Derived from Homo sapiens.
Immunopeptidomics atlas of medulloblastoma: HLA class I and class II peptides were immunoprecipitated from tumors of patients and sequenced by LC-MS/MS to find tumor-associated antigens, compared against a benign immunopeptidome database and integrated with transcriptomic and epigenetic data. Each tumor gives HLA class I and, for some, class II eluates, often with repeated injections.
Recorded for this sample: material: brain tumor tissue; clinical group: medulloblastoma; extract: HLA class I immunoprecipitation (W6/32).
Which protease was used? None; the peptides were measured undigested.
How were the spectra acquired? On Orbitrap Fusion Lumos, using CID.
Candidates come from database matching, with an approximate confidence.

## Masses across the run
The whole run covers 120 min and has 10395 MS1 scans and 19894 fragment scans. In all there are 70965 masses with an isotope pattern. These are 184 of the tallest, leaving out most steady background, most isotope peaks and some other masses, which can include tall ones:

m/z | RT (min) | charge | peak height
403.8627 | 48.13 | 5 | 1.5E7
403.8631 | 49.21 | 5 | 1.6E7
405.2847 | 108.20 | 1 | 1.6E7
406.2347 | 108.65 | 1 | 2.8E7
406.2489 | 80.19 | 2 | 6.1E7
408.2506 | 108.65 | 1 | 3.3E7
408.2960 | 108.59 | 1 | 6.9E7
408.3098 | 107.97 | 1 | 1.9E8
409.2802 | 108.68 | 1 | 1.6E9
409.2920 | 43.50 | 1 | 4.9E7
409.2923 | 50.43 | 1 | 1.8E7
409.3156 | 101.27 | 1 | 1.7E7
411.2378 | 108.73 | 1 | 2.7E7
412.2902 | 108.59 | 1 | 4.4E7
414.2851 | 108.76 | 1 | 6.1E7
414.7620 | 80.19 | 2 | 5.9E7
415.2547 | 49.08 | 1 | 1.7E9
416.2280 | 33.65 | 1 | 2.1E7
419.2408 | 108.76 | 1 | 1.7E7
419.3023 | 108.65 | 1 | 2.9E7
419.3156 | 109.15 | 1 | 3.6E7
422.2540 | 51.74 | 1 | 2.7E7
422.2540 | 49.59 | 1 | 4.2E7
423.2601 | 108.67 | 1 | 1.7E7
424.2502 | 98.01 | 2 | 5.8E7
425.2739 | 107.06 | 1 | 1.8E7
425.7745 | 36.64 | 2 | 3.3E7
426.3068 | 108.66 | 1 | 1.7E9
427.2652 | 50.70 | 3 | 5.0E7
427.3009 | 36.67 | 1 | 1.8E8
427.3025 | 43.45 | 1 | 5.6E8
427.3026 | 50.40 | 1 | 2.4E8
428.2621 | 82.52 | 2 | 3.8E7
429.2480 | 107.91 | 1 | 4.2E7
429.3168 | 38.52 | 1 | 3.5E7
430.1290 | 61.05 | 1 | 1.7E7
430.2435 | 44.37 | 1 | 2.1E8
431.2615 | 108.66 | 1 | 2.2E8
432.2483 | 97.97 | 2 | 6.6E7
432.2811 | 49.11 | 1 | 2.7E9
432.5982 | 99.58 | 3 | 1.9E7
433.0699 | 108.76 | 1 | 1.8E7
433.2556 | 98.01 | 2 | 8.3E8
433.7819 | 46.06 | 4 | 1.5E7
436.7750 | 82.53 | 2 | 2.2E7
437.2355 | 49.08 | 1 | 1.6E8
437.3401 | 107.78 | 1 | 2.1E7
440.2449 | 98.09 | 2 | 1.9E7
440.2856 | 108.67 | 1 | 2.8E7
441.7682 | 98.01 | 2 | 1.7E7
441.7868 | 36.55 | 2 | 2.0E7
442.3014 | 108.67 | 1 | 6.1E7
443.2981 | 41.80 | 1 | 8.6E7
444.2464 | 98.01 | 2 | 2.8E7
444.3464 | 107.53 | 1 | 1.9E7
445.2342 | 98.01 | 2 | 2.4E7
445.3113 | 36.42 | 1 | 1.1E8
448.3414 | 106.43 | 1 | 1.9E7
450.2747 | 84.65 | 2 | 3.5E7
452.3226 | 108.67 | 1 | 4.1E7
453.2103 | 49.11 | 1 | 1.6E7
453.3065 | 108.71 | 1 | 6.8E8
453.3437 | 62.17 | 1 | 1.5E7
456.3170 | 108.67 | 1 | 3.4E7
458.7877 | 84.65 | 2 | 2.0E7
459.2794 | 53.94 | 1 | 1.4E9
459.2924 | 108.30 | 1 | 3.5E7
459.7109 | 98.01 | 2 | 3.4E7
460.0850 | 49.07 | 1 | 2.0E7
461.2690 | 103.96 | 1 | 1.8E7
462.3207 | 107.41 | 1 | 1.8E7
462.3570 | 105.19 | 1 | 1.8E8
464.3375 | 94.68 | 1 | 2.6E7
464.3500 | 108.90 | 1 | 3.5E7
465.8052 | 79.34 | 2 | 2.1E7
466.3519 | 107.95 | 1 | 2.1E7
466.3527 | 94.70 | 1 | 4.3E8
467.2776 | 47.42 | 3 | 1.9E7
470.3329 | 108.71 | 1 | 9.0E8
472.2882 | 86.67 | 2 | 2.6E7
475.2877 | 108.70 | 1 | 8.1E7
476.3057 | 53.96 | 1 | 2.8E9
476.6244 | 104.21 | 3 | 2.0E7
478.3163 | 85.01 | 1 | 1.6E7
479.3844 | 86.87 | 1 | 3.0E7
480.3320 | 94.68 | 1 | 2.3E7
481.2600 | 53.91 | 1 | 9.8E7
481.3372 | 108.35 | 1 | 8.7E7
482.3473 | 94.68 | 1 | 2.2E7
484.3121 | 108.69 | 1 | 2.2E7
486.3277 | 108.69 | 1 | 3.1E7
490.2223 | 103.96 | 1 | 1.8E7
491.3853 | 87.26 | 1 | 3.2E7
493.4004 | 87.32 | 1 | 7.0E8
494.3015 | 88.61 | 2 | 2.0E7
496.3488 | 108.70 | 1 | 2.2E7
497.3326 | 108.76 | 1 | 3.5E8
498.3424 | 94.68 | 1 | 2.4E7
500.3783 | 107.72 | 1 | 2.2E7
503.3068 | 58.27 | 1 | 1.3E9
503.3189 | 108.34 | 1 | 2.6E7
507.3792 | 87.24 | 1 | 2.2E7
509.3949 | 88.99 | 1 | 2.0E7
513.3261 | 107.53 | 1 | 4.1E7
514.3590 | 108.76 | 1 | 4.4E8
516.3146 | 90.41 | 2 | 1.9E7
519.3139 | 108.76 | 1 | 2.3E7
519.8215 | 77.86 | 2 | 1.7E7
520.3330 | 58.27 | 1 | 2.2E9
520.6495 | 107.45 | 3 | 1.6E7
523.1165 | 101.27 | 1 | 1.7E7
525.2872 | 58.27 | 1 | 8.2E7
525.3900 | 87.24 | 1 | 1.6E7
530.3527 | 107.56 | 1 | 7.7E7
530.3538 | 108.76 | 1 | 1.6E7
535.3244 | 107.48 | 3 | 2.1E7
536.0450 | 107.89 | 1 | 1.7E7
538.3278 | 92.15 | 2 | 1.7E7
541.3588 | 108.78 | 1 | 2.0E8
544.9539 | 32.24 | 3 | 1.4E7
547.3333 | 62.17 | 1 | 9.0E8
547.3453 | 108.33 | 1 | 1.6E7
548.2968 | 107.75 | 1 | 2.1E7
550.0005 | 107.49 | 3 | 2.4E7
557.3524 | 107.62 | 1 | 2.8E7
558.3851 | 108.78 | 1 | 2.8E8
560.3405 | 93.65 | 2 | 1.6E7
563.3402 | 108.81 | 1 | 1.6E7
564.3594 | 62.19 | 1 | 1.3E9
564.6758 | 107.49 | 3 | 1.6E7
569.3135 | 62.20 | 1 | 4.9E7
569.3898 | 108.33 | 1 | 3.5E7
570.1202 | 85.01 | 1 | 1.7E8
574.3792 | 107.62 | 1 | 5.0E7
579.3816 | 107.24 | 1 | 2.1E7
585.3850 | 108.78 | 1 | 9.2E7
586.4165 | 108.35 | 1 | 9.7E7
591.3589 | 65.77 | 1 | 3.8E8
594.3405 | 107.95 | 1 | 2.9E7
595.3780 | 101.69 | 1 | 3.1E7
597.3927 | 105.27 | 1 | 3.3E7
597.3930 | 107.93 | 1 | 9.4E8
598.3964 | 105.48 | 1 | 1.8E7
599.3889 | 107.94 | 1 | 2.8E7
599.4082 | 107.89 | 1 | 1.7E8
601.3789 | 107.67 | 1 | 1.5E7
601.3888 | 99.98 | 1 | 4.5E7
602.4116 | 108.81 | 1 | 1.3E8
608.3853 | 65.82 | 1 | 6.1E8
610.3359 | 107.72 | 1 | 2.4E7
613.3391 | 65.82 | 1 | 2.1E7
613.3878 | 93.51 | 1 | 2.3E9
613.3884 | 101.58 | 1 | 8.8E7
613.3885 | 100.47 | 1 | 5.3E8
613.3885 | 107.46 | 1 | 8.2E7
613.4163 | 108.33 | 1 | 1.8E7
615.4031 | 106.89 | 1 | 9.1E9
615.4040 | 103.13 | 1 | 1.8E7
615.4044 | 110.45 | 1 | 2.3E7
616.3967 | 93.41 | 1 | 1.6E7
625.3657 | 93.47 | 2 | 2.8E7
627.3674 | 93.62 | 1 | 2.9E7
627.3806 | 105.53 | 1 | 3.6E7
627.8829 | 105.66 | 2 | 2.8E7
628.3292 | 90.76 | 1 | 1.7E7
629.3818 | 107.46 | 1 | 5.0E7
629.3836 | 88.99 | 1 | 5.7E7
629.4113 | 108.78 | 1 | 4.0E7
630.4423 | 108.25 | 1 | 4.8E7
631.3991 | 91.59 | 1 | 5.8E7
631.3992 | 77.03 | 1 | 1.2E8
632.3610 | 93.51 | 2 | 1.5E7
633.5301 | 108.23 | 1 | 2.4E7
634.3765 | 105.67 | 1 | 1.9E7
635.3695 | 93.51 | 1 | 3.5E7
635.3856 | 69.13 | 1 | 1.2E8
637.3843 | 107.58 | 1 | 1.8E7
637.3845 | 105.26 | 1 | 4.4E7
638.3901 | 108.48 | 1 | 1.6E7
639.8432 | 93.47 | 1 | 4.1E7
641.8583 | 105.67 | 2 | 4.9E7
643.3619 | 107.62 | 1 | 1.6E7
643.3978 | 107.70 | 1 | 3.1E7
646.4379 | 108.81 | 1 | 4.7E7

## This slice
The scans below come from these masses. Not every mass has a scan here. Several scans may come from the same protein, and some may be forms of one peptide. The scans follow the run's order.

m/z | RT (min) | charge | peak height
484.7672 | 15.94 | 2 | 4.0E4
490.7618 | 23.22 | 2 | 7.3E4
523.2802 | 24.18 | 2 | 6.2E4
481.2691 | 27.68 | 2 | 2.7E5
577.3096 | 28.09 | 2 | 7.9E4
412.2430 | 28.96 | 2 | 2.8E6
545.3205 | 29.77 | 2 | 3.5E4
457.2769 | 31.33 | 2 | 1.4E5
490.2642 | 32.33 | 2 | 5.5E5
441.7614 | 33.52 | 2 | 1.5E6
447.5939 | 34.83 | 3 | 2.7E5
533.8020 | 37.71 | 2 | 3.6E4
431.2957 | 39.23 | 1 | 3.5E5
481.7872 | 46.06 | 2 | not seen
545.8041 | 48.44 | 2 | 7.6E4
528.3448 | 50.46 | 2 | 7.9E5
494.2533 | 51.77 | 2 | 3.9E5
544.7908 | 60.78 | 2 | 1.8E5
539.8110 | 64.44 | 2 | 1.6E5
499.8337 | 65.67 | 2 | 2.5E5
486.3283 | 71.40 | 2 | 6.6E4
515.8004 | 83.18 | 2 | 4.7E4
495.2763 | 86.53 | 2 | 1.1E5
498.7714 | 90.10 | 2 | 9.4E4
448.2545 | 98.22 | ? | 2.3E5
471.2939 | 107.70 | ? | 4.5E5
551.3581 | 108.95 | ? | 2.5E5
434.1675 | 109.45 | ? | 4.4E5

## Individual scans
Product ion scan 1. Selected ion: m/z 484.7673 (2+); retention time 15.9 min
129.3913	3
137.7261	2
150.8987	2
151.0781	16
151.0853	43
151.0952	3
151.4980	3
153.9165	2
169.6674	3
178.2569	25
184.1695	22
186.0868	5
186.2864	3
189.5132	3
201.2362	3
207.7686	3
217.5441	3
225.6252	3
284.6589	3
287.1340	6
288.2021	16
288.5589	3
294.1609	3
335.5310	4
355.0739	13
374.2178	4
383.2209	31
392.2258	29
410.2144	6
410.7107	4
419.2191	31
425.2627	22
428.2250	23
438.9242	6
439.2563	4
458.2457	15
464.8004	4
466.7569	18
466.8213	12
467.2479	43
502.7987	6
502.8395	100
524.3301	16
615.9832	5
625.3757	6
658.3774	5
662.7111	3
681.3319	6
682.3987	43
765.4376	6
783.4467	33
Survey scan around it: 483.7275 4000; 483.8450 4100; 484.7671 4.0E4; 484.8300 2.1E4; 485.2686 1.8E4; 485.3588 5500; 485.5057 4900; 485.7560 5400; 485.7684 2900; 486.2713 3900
Annotation:
m/z 288.2021: y2
m/z 425.2627: y3
m/z 524.3301: y4
m/z 625.3757: y5
m/z 682.3987: y6
m/z 783.4467: y7
m/z 392.2258: y7 2+
m/z 186.0868: b2
m/z 287.1340: b3
m/z 681.3319: b7
m/z 419.2191: b8 2+
m/z 765.4376: y7-H2O
m/z 383.2209: y7-H2O 2+
m/z 410.2144: b8-H2O 2+
m/z 410.7107: b8-NH3 2+
Putative peptide: GQTGTVHRI (0.99)

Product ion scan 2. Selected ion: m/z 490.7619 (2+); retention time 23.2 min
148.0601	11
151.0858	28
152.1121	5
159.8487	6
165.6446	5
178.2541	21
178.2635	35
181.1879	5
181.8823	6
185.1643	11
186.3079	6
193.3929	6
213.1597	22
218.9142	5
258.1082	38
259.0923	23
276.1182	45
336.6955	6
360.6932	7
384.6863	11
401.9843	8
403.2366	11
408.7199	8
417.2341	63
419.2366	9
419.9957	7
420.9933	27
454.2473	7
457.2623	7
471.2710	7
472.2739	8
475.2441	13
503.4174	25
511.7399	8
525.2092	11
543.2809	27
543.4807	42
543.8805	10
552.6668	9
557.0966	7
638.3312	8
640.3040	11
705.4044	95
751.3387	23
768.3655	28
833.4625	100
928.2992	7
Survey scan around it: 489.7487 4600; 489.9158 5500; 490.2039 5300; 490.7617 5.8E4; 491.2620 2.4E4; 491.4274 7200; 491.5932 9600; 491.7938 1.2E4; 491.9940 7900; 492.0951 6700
Annotation:
m/z 148.0601: y1
m/z 276.1182: y2
m/z 640.3040: y6
m/z 768.3655: y7
m/z 384.6863: y7 2+
m/z 213.1597: b2
m/z 705.4044: b7
m/z 833.4625: b8
m/z 417.2341: b8 2+
m/z 258.1082: y2-H2O
m/z 259.0923: y2-NH3
m/z 751.3387: y7-NH3
m/z 408.7199: b8-NH3 2+
m/z 185.1643: a2
Putative peptide: VLQGHAVQE (0.95)

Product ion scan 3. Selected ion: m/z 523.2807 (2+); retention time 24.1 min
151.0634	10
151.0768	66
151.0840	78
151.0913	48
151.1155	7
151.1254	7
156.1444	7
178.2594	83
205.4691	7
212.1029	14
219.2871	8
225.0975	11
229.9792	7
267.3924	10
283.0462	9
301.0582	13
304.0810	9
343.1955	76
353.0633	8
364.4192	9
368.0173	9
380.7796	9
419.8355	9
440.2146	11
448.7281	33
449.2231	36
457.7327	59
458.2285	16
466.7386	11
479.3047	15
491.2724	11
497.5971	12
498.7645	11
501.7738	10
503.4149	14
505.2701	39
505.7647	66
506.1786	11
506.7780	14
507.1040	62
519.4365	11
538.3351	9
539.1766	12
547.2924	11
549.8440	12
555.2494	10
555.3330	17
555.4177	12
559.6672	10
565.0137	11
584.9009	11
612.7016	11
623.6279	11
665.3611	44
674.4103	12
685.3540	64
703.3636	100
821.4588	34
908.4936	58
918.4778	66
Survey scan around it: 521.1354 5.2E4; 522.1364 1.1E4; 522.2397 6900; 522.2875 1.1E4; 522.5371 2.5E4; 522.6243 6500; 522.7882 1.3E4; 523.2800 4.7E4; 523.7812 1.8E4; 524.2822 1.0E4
Annotation:
m/z 343.1955: y3
m/z 665.3611: y6
m/z 821.4588: y7
m/z 908.4936: y8
m/z 225.0975: b2
m/z 703.3636: b6
m/z 457.7327: b8 2+
m/z 685.3540: b6-H2O
m/z 448.7281: b8-H2O 2+
m/z 449.2231: b8-NH3 2+
Putative peptide: HSRPPQPNI (0.99)

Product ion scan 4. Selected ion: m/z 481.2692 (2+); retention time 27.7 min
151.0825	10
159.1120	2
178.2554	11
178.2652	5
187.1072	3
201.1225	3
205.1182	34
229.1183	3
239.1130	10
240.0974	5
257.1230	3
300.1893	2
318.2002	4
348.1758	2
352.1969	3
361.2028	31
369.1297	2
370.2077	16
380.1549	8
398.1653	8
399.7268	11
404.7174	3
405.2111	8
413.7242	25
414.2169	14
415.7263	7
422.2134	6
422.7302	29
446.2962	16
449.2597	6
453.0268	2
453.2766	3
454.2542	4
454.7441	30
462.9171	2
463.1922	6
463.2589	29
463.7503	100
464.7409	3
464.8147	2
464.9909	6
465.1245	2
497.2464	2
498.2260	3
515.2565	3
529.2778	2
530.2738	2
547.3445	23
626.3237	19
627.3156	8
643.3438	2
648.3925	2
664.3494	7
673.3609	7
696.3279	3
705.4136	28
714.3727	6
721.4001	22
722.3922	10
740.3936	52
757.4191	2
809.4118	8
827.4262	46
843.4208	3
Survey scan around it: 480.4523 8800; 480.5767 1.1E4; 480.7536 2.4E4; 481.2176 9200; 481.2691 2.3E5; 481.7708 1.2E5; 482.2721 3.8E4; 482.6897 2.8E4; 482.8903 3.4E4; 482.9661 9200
Annotation:
m/z 205.1182: y2
m/z 318.2002: y3
m/z 446.2962: y4
m/z 547.3445: y5
m/z 648.3925: y6
m/z 705.4136: y7
m/z 257.1230: b2
m/z 757.4191: b7
m/z 422.7302: b8 2+
m/z 187.1072: y2-H2O
m/z 300.1893: y3-H2O
m/z 239.1130: b2-H2O
m/z 240.0974: b2-NH3
m/z 398.1653: b4-NH3
m/z 498.2260: b5-H2O
m/z 626.3237: b6-H2O
m/z 740.3936: b7-NH3
m/z 370.2077: b7-H2O 2+
m/z 827.4262: b8-NH3
m/z 413.7242: b8-H2O 2+
m/z 414.2169: b8-NH3 2+
m/z 201.1225: int. LS
Putative peptide: QQGTTKLSV (0.99)

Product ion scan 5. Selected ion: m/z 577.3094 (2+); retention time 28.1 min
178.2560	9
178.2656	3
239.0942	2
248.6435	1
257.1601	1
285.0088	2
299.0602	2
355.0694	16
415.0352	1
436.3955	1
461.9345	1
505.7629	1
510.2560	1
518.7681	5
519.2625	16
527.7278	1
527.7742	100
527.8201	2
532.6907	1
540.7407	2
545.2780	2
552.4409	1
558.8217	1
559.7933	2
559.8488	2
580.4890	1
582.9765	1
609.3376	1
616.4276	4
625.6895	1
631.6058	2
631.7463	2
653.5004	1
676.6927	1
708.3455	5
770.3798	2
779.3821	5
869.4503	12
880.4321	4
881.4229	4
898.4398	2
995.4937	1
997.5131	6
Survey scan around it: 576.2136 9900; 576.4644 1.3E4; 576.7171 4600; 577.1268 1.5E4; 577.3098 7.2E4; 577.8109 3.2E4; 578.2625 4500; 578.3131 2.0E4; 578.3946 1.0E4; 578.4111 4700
Annotation:
m/z 609.3376: y5
m/z 869.4503: y7
m/z 997.5131: y8
m/z 545.2780: b4
m/z 708.3455: b5
m/z 779.3821: b6
m/z 880.4321: b7
m/z 518.7681: b8 2+
m/z 257.1601: y2-NH3
m/z 510.2560: b8-NH3 2+
Putative peptide: RQPYYATRV (0.99)

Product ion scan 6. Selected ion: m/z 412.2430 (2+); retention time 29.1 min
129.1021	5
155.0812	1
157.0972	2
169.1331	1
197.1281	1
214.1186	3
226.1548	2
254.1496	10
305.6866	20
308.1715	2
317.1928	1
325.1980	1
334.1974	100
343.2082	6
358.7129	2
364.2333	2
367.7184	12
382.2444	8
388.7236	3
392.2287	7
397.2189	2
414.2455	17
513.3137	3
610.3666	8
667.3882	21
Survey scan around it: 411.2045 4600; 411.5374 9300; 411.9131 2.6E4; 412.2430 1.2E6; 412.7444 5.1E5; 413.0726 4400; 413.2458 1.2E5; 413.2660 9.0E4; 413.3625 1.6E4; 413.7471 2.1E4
Annotation:
m/z 317.1928: y3
m/z 414.2455: y4
m/z 513.3137: y5
m/z 610.3666: y6
m/z 305.6866: y6 2+
m/z 667.3882: y7
m/z 334.1974: y7 2+
m/z 157.0972: b2
m/z 214.1186: b3
m/z 367.7184: b8 2+
m/z 397.2189: y4-NH3
m/z 392.2287: b5-H2O
m/z 358.7129: b8-H2O 2+
m/z 129.1021: a2
m/z 155.0812: int. GP
m/z 169.1331: int. PV-CO
m/z 197.1281: int. PV
m/z 254.1496: int. VGP
m/z 325.1980: int. PAR
Putative peptide: GVGPVPARA (0.99)

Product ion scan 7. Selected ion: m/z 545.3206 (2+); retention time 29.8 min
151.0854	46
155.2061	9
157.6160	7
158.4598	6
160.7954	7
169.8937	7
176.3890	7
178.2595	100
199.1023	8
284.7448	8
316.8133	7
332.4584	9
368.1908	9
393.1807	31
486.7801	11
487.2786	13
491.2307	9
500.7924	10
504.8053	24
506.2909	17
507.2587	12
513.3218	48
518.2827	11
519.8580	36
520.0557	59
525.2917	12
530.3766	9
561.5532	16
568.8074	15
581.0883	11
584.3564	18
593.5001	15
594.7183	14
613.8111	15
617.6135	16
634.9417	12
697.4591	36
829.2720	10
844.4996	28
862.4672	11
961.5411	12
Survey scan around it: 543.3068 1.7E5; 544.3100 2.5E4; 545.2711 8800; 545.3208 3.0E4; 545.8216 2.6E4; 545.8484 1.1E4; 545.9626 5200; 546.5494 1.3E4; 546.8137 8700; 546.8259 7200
Annotation:
m/z 393.1807: y3
m/z 862.4672: y7
m/z 961.5411: y8
m/z 697.4591: b6
m/z 844.4996: b7
m/z 486.7801: b8 2+
m/z 513.3218: precursor-CH4SO 2+
m/z 487.2786: b8 2+ iso1
Putative peptide: KVKELVM[Oxidation]QV (0.99)

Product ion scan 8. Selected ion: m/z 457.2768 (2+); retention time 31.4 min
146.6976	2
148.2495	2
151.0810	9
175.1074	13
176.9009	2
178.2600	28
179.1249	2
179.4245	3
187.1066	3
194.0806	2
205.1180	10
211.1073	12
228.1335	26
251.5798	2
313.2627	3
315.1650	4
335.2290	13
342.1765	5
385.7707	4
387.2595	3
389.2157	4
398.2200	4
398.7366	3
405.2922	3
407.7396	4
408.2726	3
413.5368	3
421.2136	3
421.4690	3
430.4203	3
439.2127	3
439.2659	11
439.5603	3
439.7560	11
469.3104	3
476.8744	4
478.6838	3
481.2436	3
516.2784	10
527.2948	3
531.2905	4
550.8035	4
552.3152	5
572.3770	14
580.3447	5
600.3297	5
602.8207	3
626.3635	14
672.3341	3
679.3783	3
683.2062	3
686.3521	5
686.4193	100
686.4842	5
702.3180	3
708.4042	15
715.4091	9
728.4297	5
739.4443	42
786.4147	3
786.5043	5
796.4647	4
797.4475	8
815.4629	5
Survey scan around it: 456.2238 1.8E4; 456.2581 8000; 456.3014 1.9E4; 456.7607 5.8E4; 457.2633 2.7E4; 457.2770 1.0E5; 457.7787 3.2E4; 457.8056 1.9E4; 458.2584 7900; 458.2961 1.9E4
Annotation:
m/z 175.1074: y2
m/z 387.2595: y4
m/z 572.3770: y6
m/z 686.4193: y7
m/z 407.7396: y8 2+
m/z 228.1335: b2
m/z 342.1765: b3
m/z 527.2948: b5
m/z 626.3635: b6
m/z 739.4443: b7
m/z 796.4647: b8
m/z 398.7366: b8 2+
m/z 797.4475: y8-NH3
m/z 211.1073: b2-NH3
Putative peptide: VQNGKVIGV (0.99)

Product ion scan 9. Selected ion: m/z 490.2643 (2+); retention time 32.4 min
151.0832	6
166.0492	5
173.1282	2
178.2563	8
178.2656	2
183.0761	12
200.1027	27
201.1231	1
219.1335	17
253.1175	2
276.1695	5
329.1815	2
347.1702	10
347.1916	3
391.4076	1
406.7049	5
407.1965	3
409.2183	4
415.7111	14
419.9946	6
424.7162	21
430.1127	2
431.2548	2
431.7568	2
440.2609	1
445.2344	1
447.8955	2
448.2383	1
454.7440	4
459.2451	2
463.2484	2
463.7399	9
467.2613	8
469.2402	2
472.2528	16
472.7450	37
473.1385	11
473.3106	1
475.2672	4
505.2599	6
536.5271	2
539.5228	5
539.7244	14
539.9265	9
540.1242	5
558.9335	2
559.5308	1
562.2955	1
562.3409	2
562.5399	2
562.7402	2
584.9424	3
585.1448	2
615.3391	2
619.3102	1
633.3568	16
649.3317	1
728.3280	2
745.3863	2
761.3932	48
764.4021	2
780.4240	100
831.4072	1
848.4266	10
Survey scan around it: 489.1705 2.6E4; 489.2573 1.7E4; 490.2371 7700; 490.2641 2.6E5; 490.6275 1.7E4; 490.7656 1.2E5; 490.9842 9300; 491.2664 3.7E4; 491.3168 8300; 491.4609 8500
Annotation:
m/z 219.1335: y2
m/z 347.1916: y3
m/z 448.2383: y4
m/z 505.2599: y5
m/z 633.3568: y6
m/z 780.4240: y7
m/z 454.7440: y8 2+
m/z 200.1027: b2
m/z 347.1702: b3
m/z 475.2672: b4
m/z 761.3932: b7
m/z 848.4266: b8
m/z 424.7162: b8 2+
m/z 201.1231: y2-H2O
m/z 329.1815: y3-H2O
m/z 615.3391: y6-H2O
m/z 183.0761: b2-NH3
m/z 831.4072: b8-NH3
m/z 415.7111: b8-H2O 2+
m/z 276.1695: int. FK
Putative peptide: AQFKGTQSL (0.99)

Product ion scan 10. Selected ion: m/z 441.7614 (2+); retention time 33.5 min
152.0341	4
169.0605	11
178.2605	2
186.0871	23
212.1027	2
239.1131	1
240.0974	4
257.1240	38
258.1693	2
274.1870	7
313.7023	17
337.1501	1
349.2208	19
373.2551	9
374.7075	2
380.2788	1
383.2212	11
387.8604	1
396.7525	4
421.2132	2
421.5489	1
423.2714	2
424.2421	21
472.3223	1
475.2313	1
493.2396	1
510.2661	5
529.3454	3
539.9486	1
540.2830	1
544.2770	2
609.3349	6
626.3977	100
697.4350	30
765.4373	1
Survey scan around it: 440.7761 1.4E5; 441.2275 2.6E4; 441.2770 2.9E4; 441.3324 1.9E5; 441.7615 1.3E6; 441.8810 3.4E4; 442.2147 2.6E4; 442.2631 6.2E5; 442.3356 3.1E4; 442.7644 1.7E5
Annotation:
m/z 274.1870: y2
m/z 373.2551: y3
m/z 472.3223: y4
m/z 529.3454: y5
m/z 626.3977: y6
m/z 313.7023: y6 2+
m/z 697.4350: y7
m/z 349.2208: y7 2+
m/z 186.0871: b2
m/z 257.1240: b3
m/z 510.2661: b6
m/z 609.3349: b7
m/z 765.4373: b8
m/z 383.2212: b8 2+
m/z 169.0605: b2-NH3
m/z 239.1131: b3-H2O
m/z 240.0974: b3-NH3
m/z 337.1501: b4-NH3
m/z 493.2396: b6-NH3
m/z 374.7075: b8-NH3 2+
Putative peptide: GQAPGVVRV (0.99)

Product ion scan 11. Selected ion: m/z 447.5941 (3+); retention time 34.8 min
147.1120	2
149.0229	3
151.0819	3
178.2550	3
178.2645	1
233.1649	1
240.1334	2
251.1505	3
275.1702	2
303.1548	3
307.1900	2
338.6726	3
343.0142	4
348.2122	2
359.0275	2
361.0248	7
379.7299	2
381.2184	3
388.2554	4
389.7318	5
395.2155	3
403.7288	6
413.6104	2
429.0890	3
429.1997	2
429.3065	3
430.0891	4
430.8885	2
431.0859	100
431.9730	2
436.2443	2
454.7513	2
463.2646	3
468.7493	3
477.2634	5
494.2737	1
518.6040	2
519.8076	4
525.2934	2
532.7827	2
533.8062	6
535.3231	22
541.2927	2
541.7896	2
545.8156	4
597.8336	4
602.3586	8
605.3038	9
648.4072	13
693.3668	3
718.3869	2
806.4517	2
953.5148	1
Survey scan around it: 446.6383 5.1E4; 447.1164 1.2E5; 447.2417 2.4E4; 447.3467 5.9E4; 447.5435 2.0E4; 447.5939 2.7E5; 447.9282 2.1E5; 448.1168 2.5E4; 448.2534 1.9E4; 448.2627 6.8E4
Annotation:
m/z 147.1120: y1
m/z 275.1702: y2
m/z 388.2554: y3
m/z 535.3231: y4
m/z 648.4072: y5
m/z 545.8156: y9 2+
m/z 602.3586: y10 2+
m/z 251.1505: b2
m/z 494.2737: b4
m/z 693.3668: b6
m/z 806.4517: b7
m/z 403.7288: b7 2+
m/z 953.5148: b8
m/z 477.2634: b8 2+
m/z 533.8062: b9 2+
m/z 597.8336: b10 2+
m/z 338.6726: b6-NH3 2+
m/z 395.2155: b7-NH3 2+
m/z 468.7493: b8-NH3 2+
m/z 525.2934: b9-NH3 2+
Putative peptide: HLKDAQIFIQK (0.50) or HLKDAQLFIQK (0.50)
Leucine and isoleucine cannot be told apart here.

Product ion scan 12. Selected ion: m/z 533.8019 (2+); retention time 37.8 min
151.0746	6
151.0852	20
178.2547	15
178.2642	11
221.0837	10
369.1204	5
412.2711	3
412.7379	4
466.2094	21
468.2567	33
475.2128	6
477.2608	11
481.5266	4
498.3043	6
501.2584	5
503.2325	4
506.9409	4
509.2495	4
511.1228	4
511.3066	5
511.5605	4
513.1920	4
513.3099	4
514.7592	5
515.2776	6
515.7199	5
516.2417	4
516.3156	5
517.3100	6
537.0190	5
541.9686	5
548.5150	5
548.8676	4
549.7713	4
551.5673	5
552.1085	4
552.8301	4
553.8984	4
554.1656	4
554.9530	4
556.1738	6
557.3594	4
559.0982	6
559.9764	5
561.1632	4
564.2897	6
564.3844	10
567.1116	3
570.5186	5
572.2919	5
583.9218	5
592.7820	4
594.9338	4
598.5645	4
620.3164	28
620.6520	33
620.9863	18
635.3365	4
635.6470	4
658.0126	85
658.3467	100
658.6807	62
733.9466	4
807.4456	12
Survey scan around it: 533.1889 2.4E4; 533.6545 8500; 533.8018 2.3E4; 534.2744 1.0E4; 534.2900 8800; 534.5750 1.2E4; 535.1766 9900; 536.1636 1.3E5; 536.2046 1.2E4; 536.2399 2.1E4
Annotation: no ion series assigned
Putative peptide: none found

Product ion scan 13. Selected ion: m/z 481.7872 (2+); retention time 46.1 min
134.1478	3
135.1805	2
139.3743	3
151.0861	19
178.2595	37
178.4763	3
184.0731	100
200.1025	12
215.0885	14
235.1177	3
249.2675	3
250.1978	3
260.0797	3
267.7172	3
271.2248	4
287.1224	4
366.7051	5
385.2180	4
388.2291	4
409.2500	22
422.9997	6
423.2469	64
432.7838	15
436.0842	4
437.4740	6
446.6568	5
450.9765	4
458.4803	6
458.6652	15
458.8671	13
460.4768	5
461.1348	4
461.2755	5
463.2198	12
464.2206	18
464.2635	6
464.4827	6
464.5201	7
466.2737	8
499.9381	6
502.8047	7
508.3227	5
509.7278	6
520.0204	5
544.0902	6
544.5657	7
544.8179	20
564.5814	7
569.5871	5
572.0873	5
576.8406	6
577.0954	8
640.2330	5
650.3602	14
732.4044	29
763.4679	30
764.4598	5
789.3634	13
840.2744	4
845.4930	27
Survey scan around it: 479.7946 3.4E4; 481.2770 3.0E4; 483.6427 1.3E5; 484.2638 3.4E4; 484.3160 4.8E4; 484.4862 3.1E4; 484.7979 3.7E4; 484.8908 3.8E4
Annotation:
m/z 763.4679: y7
m/z 200.1025: b2
m/z 385.2180: b4
m/z 732.4044: b7
m/z 366.7051: b7 2+
m/z 845.4930: b8
m/z 423.2469: b8 2+
m/z 461.2755: int. YIAI
Putative peptide: AQGKYIAIV (0.90)

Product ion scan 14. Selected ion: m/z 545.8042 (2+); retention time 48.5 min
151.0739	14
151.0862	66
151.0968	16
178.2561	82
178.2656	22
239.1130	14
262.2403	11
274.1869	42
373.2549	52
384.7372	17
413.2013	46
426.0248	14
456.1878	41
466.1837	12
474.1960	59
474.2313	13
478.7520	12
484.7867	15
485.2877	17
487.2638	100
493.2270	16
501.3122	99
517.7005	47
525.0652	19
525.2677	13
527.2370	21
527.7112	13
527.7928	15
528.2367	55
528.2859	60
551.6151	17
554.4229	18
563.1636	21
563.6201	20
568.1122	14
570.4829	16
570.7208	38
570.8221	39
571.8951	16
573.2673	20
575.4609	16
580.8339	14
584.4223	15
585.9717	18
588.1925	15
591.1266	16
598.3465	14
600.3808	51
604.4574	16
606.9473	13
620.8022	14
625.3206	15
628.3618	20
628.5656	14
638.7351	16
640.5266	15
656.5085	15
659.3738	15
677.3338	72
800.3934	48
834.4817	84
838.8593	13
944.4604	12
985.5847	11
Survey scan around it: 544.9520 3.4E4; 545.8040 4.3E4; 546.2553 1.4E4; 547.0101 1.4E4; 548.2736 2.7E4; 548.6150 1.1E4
Annotation:
m/z 274.1869: y2
m/z 373.2549: y3
m/z 501.3122: y4
m/z 600.3808: y5
m/z 834.4817: y7
m/z 487.2638: b8 2+
m/z 239.1130: b2-H2O
m/z 474.1960: b4-NH3
m/z 573.2673: b5-NH3
m/z 800.3934: b7-NH3
m/z 478.7520: b8-NH3 2+
Putative peptide: QQSFVQVRV (0.99)

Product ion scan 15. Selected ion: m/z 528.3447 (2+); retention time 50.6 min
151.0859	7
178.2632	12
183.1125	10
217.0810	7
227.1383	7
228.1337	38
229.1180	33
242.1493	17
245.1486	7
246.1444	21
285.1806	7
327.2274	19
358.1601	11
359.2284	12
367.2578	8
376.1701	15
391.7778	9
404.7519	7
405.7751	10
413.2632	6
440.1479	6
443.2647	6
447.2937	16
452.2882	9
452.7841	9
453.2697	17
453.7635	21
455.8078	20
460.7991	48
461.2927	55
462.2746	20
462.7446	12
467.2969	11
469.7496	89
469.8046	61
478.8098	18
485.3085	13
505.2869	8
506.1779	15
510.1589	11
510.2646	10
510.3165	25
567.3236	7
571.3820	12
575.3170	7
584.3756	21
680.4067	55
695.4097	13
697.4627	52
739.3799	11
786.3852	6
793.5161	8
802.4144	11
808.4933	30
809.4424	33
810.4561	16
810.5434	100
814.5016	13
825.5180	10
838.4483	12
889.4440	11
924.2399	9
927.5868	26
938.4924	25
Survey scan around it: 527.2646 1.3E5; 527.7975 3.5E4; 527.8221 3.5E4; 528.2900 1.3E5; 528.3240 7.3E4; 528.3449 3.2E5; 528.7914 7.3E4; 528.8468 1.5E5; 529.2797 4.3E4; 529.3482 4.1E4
Annotation:
m/z 246.1444: y2
m/z 359.2284: y3
m/z 571.3820: y5
m/z 814.5016: y7
m/z 927.5868: y8
m/z 485.3085: b4
m/z 584.3756: b5
m/z 697.4627: b6
m/z 810.5434: b7
m/z 405.7751: b7 2+
m/z 469.8046: b8 2+
m/z 228.1337: y2-H2O
m/z 229.1180: y2-NH3
m/z 467.2969: b4-H2O
m/z 793.5161: b7-NH3
m/z 460.7991: b8-H2O 2+
m/z 461.2927: b8-NH3 2+
Putative peptide: KLKDVLLQV (0.99)

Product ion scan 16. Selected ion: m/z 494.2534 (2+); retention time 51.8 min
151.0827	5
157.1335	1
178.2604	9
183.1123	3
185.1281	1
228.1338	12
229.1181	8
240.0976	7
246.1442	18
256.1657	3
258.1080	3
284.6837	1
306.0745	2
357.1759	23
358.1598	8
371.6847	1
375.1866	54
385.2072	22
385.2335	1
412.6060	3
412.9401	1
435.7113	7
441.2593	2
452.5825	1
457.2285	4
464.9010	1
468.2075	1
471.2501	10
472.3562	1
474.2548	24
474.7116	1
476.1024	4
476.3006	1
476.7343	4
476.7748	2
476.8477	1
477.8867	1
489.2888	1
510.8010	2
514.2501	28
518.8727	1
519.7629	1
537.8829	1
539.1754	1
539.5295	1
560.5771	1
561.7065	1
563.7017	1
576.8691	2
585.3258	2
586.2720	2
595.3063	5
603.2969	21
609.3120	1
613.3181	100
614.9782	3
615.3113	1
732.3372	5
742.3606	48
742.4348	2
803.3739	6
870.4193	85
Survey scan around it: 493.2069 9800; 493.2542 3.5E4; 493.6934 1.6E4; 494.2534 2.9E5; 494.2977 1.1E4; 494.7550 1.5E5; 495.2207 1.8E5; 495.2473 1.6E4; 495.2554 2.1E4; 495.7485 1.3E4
Annotation:
m/z 246.1442: y2
m/z 375.1866: y3
m/z 474.2548: y4
m/z 603.2969: y5
m/z 732.3372: y6
m/z 803.3739: y7
m/z 185.1281: b2
m/z 256.1657: b3
m/z 385.2072: b4
m/z 514.2501: b5
m/z 613.3181: b6
m/z 742.3606: b7
m/z 870.4193: b8
m/z 228.1338: y2-H2O
m/z 229.1181: y2-NH3
m/z 357.1759: y3-H2O
m/z 358.1598: y3-NH3
m/z 457.2285: y4-NH3
m/z 586.2720: y5-NH3
m/z 595.3063: b6-H2O
m/z 157.1335: a2
m/z 585.3258: a6
m/z 240.0976: int. EQ-H2O
m/z 258.1080: int. EQ
Putative peptide: ALAEEVEQV (0.99)

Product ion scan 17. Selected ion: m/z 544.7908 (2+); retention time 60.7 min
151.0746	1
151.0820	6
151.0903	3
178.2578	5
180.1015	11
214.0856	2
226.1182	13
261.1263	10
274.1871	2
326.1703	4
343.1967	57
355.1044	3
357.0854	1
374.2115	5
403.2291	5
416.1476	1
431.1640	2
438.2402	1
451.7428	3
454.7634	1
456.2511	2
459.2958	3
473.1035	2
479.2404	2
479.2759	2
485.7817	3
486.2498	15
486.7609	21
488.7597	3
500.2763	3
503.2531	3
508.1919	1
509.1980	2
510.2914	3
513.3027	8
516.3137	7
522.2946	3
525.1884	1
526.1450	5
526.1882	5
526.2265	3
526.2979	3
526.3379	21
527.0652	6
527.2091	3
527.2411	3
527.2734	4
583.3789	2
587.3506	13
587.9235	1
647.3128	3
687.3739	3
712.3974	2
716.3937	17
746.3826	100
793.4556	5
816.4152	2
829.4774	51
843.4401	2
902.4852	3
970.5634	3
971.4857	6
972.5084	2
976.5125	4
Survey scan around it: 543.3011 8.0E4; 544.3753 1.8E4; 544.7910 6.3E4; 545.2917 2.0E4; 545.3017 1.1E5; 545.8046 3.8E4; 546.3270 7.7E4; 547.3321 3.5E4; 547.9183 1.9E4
Annotation:
m/z 343.1967: y3
m/z 261.1263: b2
m/z 374.2115: b3
m/z 503.2531: b4
m/z 746.3826: b6
m/z 843.4401: b7
m/z 971.4857: b8
m/z 486.2498: b8 2+
m/z 326.1703: y3-NH3
m/z 479.2404: y8-H2O 2+
m/z 226.1182: int. PQ
Putative peptide: LM[Oxidation]LERSPQV (0.60) or RLFDDVPQV (0.20)
Another sequence also explains some of the peaks.

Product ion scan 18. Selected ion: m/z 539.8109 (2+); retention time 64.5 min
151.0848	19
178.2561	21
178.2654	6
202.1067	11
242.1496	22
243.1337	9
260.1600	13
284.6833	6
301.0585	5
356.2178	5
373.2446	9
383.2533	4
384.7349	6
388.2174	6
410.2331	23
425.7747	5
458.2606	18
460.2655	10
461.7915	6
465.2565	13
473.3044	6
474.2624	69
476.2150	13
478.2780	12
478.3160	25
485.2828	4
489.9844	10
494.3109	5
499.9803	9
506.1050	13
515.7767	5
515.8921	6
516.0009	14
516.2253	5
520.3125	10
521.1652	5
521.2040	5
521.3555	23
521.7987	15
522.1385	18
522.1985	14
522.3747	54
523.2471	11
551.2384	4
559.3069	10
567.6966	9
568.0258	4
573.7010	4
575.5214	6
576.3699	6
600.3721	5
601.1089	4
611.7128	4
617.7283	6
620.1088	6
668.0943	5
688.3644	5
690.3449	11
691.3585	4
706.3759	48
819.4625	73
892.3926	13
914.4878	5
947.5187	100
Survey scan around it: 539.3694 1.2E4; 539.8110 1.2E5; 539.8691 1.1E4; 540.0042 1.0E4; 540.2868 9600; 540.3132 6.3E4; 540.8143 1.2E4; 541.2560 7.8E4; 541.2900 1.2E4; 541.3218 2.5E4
Annotation:
m/z 260.1600: y2
m/z 373.2446: y3
m/z 520.3125: y4
m/z 458.2606: b4
m/z 559.3069: b5
m/z 706.3759: b6
m/z 819.4625: b7
m/z 410.2331: b7 2+
m/z 947.5187: b8
m/z 474.2624: b8 2+
m/z 242.1496: y2-H2O
m/z 243.1337: y2-NH3
m/z 356.2178: y3-NH3
m/z 688.3644: b6-H2O
m/z 465.2565: b8-H2O 2+
Putative peptide: KLSETFLQI (0.99)

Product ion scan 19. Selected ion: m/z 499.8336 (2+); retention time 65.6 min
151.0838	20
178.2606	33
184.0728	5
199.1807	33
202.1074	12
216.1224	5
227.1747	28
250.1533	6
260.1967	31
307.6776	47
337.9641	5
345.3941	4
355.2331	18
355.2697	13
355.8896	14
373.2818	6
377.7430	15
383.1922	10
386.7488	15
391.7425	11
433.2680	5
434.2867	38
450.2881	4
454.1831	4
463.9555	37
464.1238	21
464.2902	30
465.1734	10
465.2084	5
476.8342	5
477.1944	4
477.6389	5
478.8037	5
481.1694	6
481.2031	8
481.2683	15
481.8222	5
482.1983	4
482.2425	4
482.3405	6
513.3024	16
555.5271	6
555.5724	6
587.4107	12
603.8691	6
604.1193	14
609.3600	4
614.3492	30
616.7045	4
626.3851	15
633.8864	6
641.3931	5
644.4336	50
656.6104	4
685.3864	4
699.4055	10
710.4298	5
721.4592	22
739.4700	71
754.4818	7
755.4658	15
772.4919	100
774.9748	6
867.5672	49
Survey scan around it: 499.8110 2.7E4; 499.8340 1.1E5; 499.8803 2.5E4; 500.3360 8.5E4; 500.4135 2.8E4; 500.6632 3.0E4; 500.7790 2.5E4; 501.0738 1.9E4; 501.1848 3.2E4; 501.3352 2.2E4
Annotation:
m/z 260.1967: y2
m/z 373.2818: y3
m/z 587.4107: y5
m/z 644.4336: y6
m/z 772.4919: y7
m/z 386.7488: y7 2+
m/z 227.1747: b2
m/z 355.2331: b3
m/z 513.3024: b5
m/z 626.3851: b6
m/z 739.4700: b7
m/z 867.5672: b8
m/z 434.2867: b8 2+
m/z 355.2697: y3-H2O
m/z 754.4818: y7-H2O
m/z 755.4658: y7-NH3
m/z 377.7430: y7-H2O 2+
m/z 609.3600: b6-NH3
m/z 721.4592: b7-H2O
m/z 199.1807: a2
Putative peptide: LLQGTLLKI (0.99)

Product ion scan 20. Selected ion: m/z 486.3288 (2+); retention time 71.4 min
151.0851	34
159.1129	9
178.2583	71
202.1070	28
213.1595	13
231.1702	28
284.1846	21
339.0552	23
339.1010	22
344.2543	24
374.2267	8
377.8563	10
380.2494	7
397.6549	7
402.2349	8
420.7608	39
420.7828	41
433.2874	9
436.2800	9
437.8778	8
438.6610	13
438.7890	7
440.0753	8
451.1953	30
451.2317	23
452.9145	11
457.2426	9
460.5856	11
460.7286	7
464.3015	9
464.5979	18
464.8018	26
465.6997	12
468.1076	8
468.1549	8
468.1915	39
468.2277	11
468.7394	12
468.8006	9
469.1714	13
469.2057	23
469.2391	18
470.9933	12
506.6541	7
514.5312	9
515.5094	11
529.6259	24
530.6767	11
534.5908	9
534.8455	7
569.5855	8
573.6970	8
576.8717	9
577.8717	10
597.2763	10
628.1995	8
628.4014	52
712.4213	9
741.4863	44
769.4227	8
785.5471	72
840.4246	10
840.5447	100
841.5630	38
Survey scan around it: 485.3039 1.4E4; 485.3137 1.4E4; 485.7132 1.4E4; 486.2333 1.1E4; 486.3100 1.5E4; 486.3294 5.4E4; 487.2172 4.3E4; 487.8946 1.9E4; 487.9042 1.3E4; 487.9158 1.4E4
Annotation:
m/z 231.1702: y2
m/z 344.2543: y3
m/z 785.5471: y7
m/z 402.2349: b4
m/z 628.4014: b6
m/z 741.4863: b7
m/z 420.7828: b8 2+
m/z 213.1595: y2-H2O
m/z 159.1129: a2
Putative peptide: SVSKLLLVI (0.99)

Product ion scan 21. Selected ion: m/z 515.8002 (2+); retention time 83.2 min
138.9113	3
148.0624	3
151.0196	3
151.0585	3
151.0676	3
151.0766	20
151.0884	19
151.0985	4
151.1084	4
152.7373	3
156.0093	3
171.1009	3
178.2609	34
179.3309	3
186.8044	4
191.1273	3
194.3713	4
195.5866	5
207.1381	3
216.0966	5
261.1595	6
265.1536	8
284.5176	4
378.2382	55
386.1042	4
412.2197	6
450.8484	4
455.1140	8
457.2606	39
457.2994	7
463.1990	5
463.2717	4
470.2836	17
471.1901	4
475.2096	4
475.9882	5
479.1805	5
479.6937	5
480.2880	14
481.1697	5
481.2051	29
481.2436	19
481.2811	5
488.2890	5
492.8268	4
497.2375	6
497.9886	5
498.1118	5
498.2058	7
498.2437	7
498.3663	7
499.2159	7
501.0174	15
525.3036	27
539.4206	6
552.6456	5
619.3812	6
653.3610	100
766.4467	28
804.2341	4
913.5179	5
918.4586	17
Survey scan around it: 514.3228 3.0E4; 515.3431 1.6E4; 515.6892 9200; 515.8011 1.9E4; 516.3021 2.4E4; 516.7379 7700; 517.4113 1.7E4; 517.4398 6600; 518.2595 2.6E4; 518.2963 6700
Annotation:
m/z 265.1536: y2
m/z 378.2382: y3
m/z 619.3812: y5
m/z 216.0966: b2
m/z 412.2197: b4
m/z 525.3036: b5
m/z 653.3610: b6
m/z 766.4467: b7
m/z 913.5179: b8
m/z 488.2890: y4-H2O
Putative peptide: SQPVLQIFV (0.99)

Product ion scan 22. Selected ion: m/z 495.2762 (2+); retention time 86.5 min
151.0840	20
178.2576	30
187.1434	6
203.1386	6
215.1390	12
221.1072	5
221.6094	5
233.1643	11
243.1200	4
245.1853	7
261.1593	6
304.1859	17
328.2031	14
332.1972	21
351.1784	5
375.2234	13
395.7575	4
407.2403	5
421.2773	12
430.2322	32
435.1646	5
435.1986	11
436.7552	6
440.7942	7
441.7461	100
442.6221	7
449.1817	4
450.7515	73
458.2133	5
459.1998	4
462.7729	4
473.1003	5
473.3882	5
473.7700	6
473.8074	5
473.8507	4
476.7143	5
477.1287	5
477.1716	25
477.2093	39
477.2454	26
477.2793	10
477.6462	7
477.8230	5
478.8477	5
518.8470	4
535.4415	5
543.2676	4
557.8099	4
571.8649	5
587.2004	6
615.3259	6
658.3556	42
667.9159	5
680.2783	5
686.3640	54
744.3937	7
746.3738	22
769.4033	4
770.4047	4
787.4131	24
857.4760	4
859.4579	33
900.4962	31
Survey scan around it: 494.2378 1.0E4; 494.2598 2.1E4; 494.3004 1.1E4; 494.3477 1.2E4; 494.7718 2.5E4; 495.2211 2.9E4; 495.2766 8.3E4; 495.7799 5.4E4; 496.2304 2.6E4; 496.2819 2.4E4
Annotation:
m/z 203.1386: y2
m/z 304.1859: y3
m/z 375.2234: y4
m/z 658.3556: y6
m/z 261.1593: b2
m/z 332.1972: b3
m/z 615.3259: b5
m/z 686.3640: b6
m/z 787.4131: b7
m/z 900.4962: b8
m/z 769.4033: b7-H2O
m/z 233.1643: a2
Putative peptide: FLAPWATIA (0.99)

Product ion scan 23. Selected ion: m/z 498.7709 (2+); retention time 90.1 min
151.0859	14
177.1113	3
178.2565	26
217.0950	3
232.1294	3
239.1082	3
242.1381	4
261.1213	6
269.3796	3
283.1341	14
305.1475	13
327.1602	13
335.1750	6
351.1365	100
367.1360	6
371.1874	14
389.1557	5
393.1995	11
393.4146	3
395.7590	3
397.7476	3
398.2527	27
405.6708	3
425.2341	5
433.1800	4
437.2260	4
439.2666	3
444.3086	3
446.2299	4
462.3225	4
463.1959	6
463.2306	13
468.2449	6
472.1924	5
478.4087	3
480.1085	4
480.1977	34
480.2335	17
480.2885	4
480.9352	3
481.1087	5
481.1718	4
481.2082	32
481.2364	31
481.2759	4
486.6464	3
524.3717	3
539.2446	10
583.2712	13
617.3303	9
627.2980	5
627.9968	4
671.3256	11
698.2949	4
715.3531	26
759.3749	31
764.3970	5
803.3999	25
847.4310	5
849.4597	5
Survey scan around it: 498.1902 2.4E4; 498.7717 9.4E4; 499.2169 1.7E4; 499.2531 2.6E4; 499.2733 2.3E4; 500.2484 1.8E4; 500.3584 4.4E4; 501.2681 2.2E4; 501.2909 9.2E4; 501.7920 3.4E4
Annotation: no ion series assigned
Putative peptide: unidentified

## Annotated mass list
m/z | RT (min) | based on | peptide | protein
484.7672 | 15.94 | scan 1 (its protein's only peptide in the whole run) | GQTGTVHRI | MIB2 (rests on one peptide)
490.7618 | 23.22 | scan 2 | VLQGHAVQE | SERPINA1 of Bos taurus, a contaminant
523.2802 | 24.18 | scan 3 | HSRPPQPNI | CGNL1
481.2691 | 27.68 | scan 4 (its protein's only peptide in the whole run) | QQGTTKLSV | SGCB (rests on one peptide)
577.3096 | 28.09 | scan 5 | RQPYYATRV | PTPN6
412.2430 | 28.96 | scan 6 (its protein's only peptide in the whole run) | GVGPVPARA | ITFG1 (rests on one peptide)
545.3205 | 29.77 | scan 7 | KVKELVM[Oxidation]QV | CGNL1
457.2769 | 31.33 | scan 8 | VQNGKVIGV | GDI2
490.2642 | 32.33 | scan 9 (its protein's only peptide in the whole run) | AQFKGTQSL | TASOR (rests on one peptide)
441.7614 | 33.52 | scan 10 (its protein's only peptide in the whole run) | GQAPGVVRV | HSPA12B (rests on one peptide)
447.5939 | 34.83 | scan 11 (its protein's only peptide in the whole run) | HLKDAQIFIQK (I or L uncertain) | CAT (rests on one peptide)
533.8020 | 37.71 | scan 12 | no label | -
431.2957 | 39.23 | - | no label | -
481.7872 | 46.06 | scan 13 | AQGKYIAIV | GDI2
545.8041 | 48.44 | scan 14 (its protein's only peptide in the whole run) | QQSFVQVRV | ENG (rests on one peptide)
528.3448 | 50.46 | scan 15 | KLKDVLLQV | MYH9
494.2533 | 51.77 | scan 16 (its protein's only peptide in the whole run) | ALAEEVEQV | APOL2 (rests on one peptide)
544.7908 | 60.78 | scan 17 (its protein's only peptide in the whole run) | LM[Oxidation]LERSPQV (uncertain) | ZNF852, if the peptide is right (rests on one peptide)
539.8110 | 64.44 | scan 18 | KLSETFLQI | DLC1
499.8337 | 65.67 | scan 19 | LLQGTLLKI | PREX1
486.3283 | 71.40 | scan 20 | SVSKLLLVI | GRAMD1B
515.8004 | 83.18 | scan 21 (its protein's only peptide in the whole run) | SQPVLQIFV | ACSL5 (rests on one peptide)
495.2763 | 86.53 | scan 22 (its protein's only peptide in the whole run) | FLAPWATIA | PRCP (rests on one peptide)
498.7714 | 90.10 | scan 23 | no label | -
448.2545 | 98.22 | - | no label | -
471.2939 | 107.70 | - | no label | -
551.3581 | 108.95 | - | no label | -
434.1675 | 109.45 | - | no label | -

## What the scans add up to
- Scans 3 and 7: 2 peptides of Cingulin-like protein 1 (CGNL1, Q0VF96). These scans cover residues 458-466 and 1182-1190 of its 1302 residues.
- Scans 8 and 13: 2 peptides of Rab GDP dissociation inhibitor beta (GDI2, P50395). These scans cover residues 260-268 and 345-353 of its 445 residues.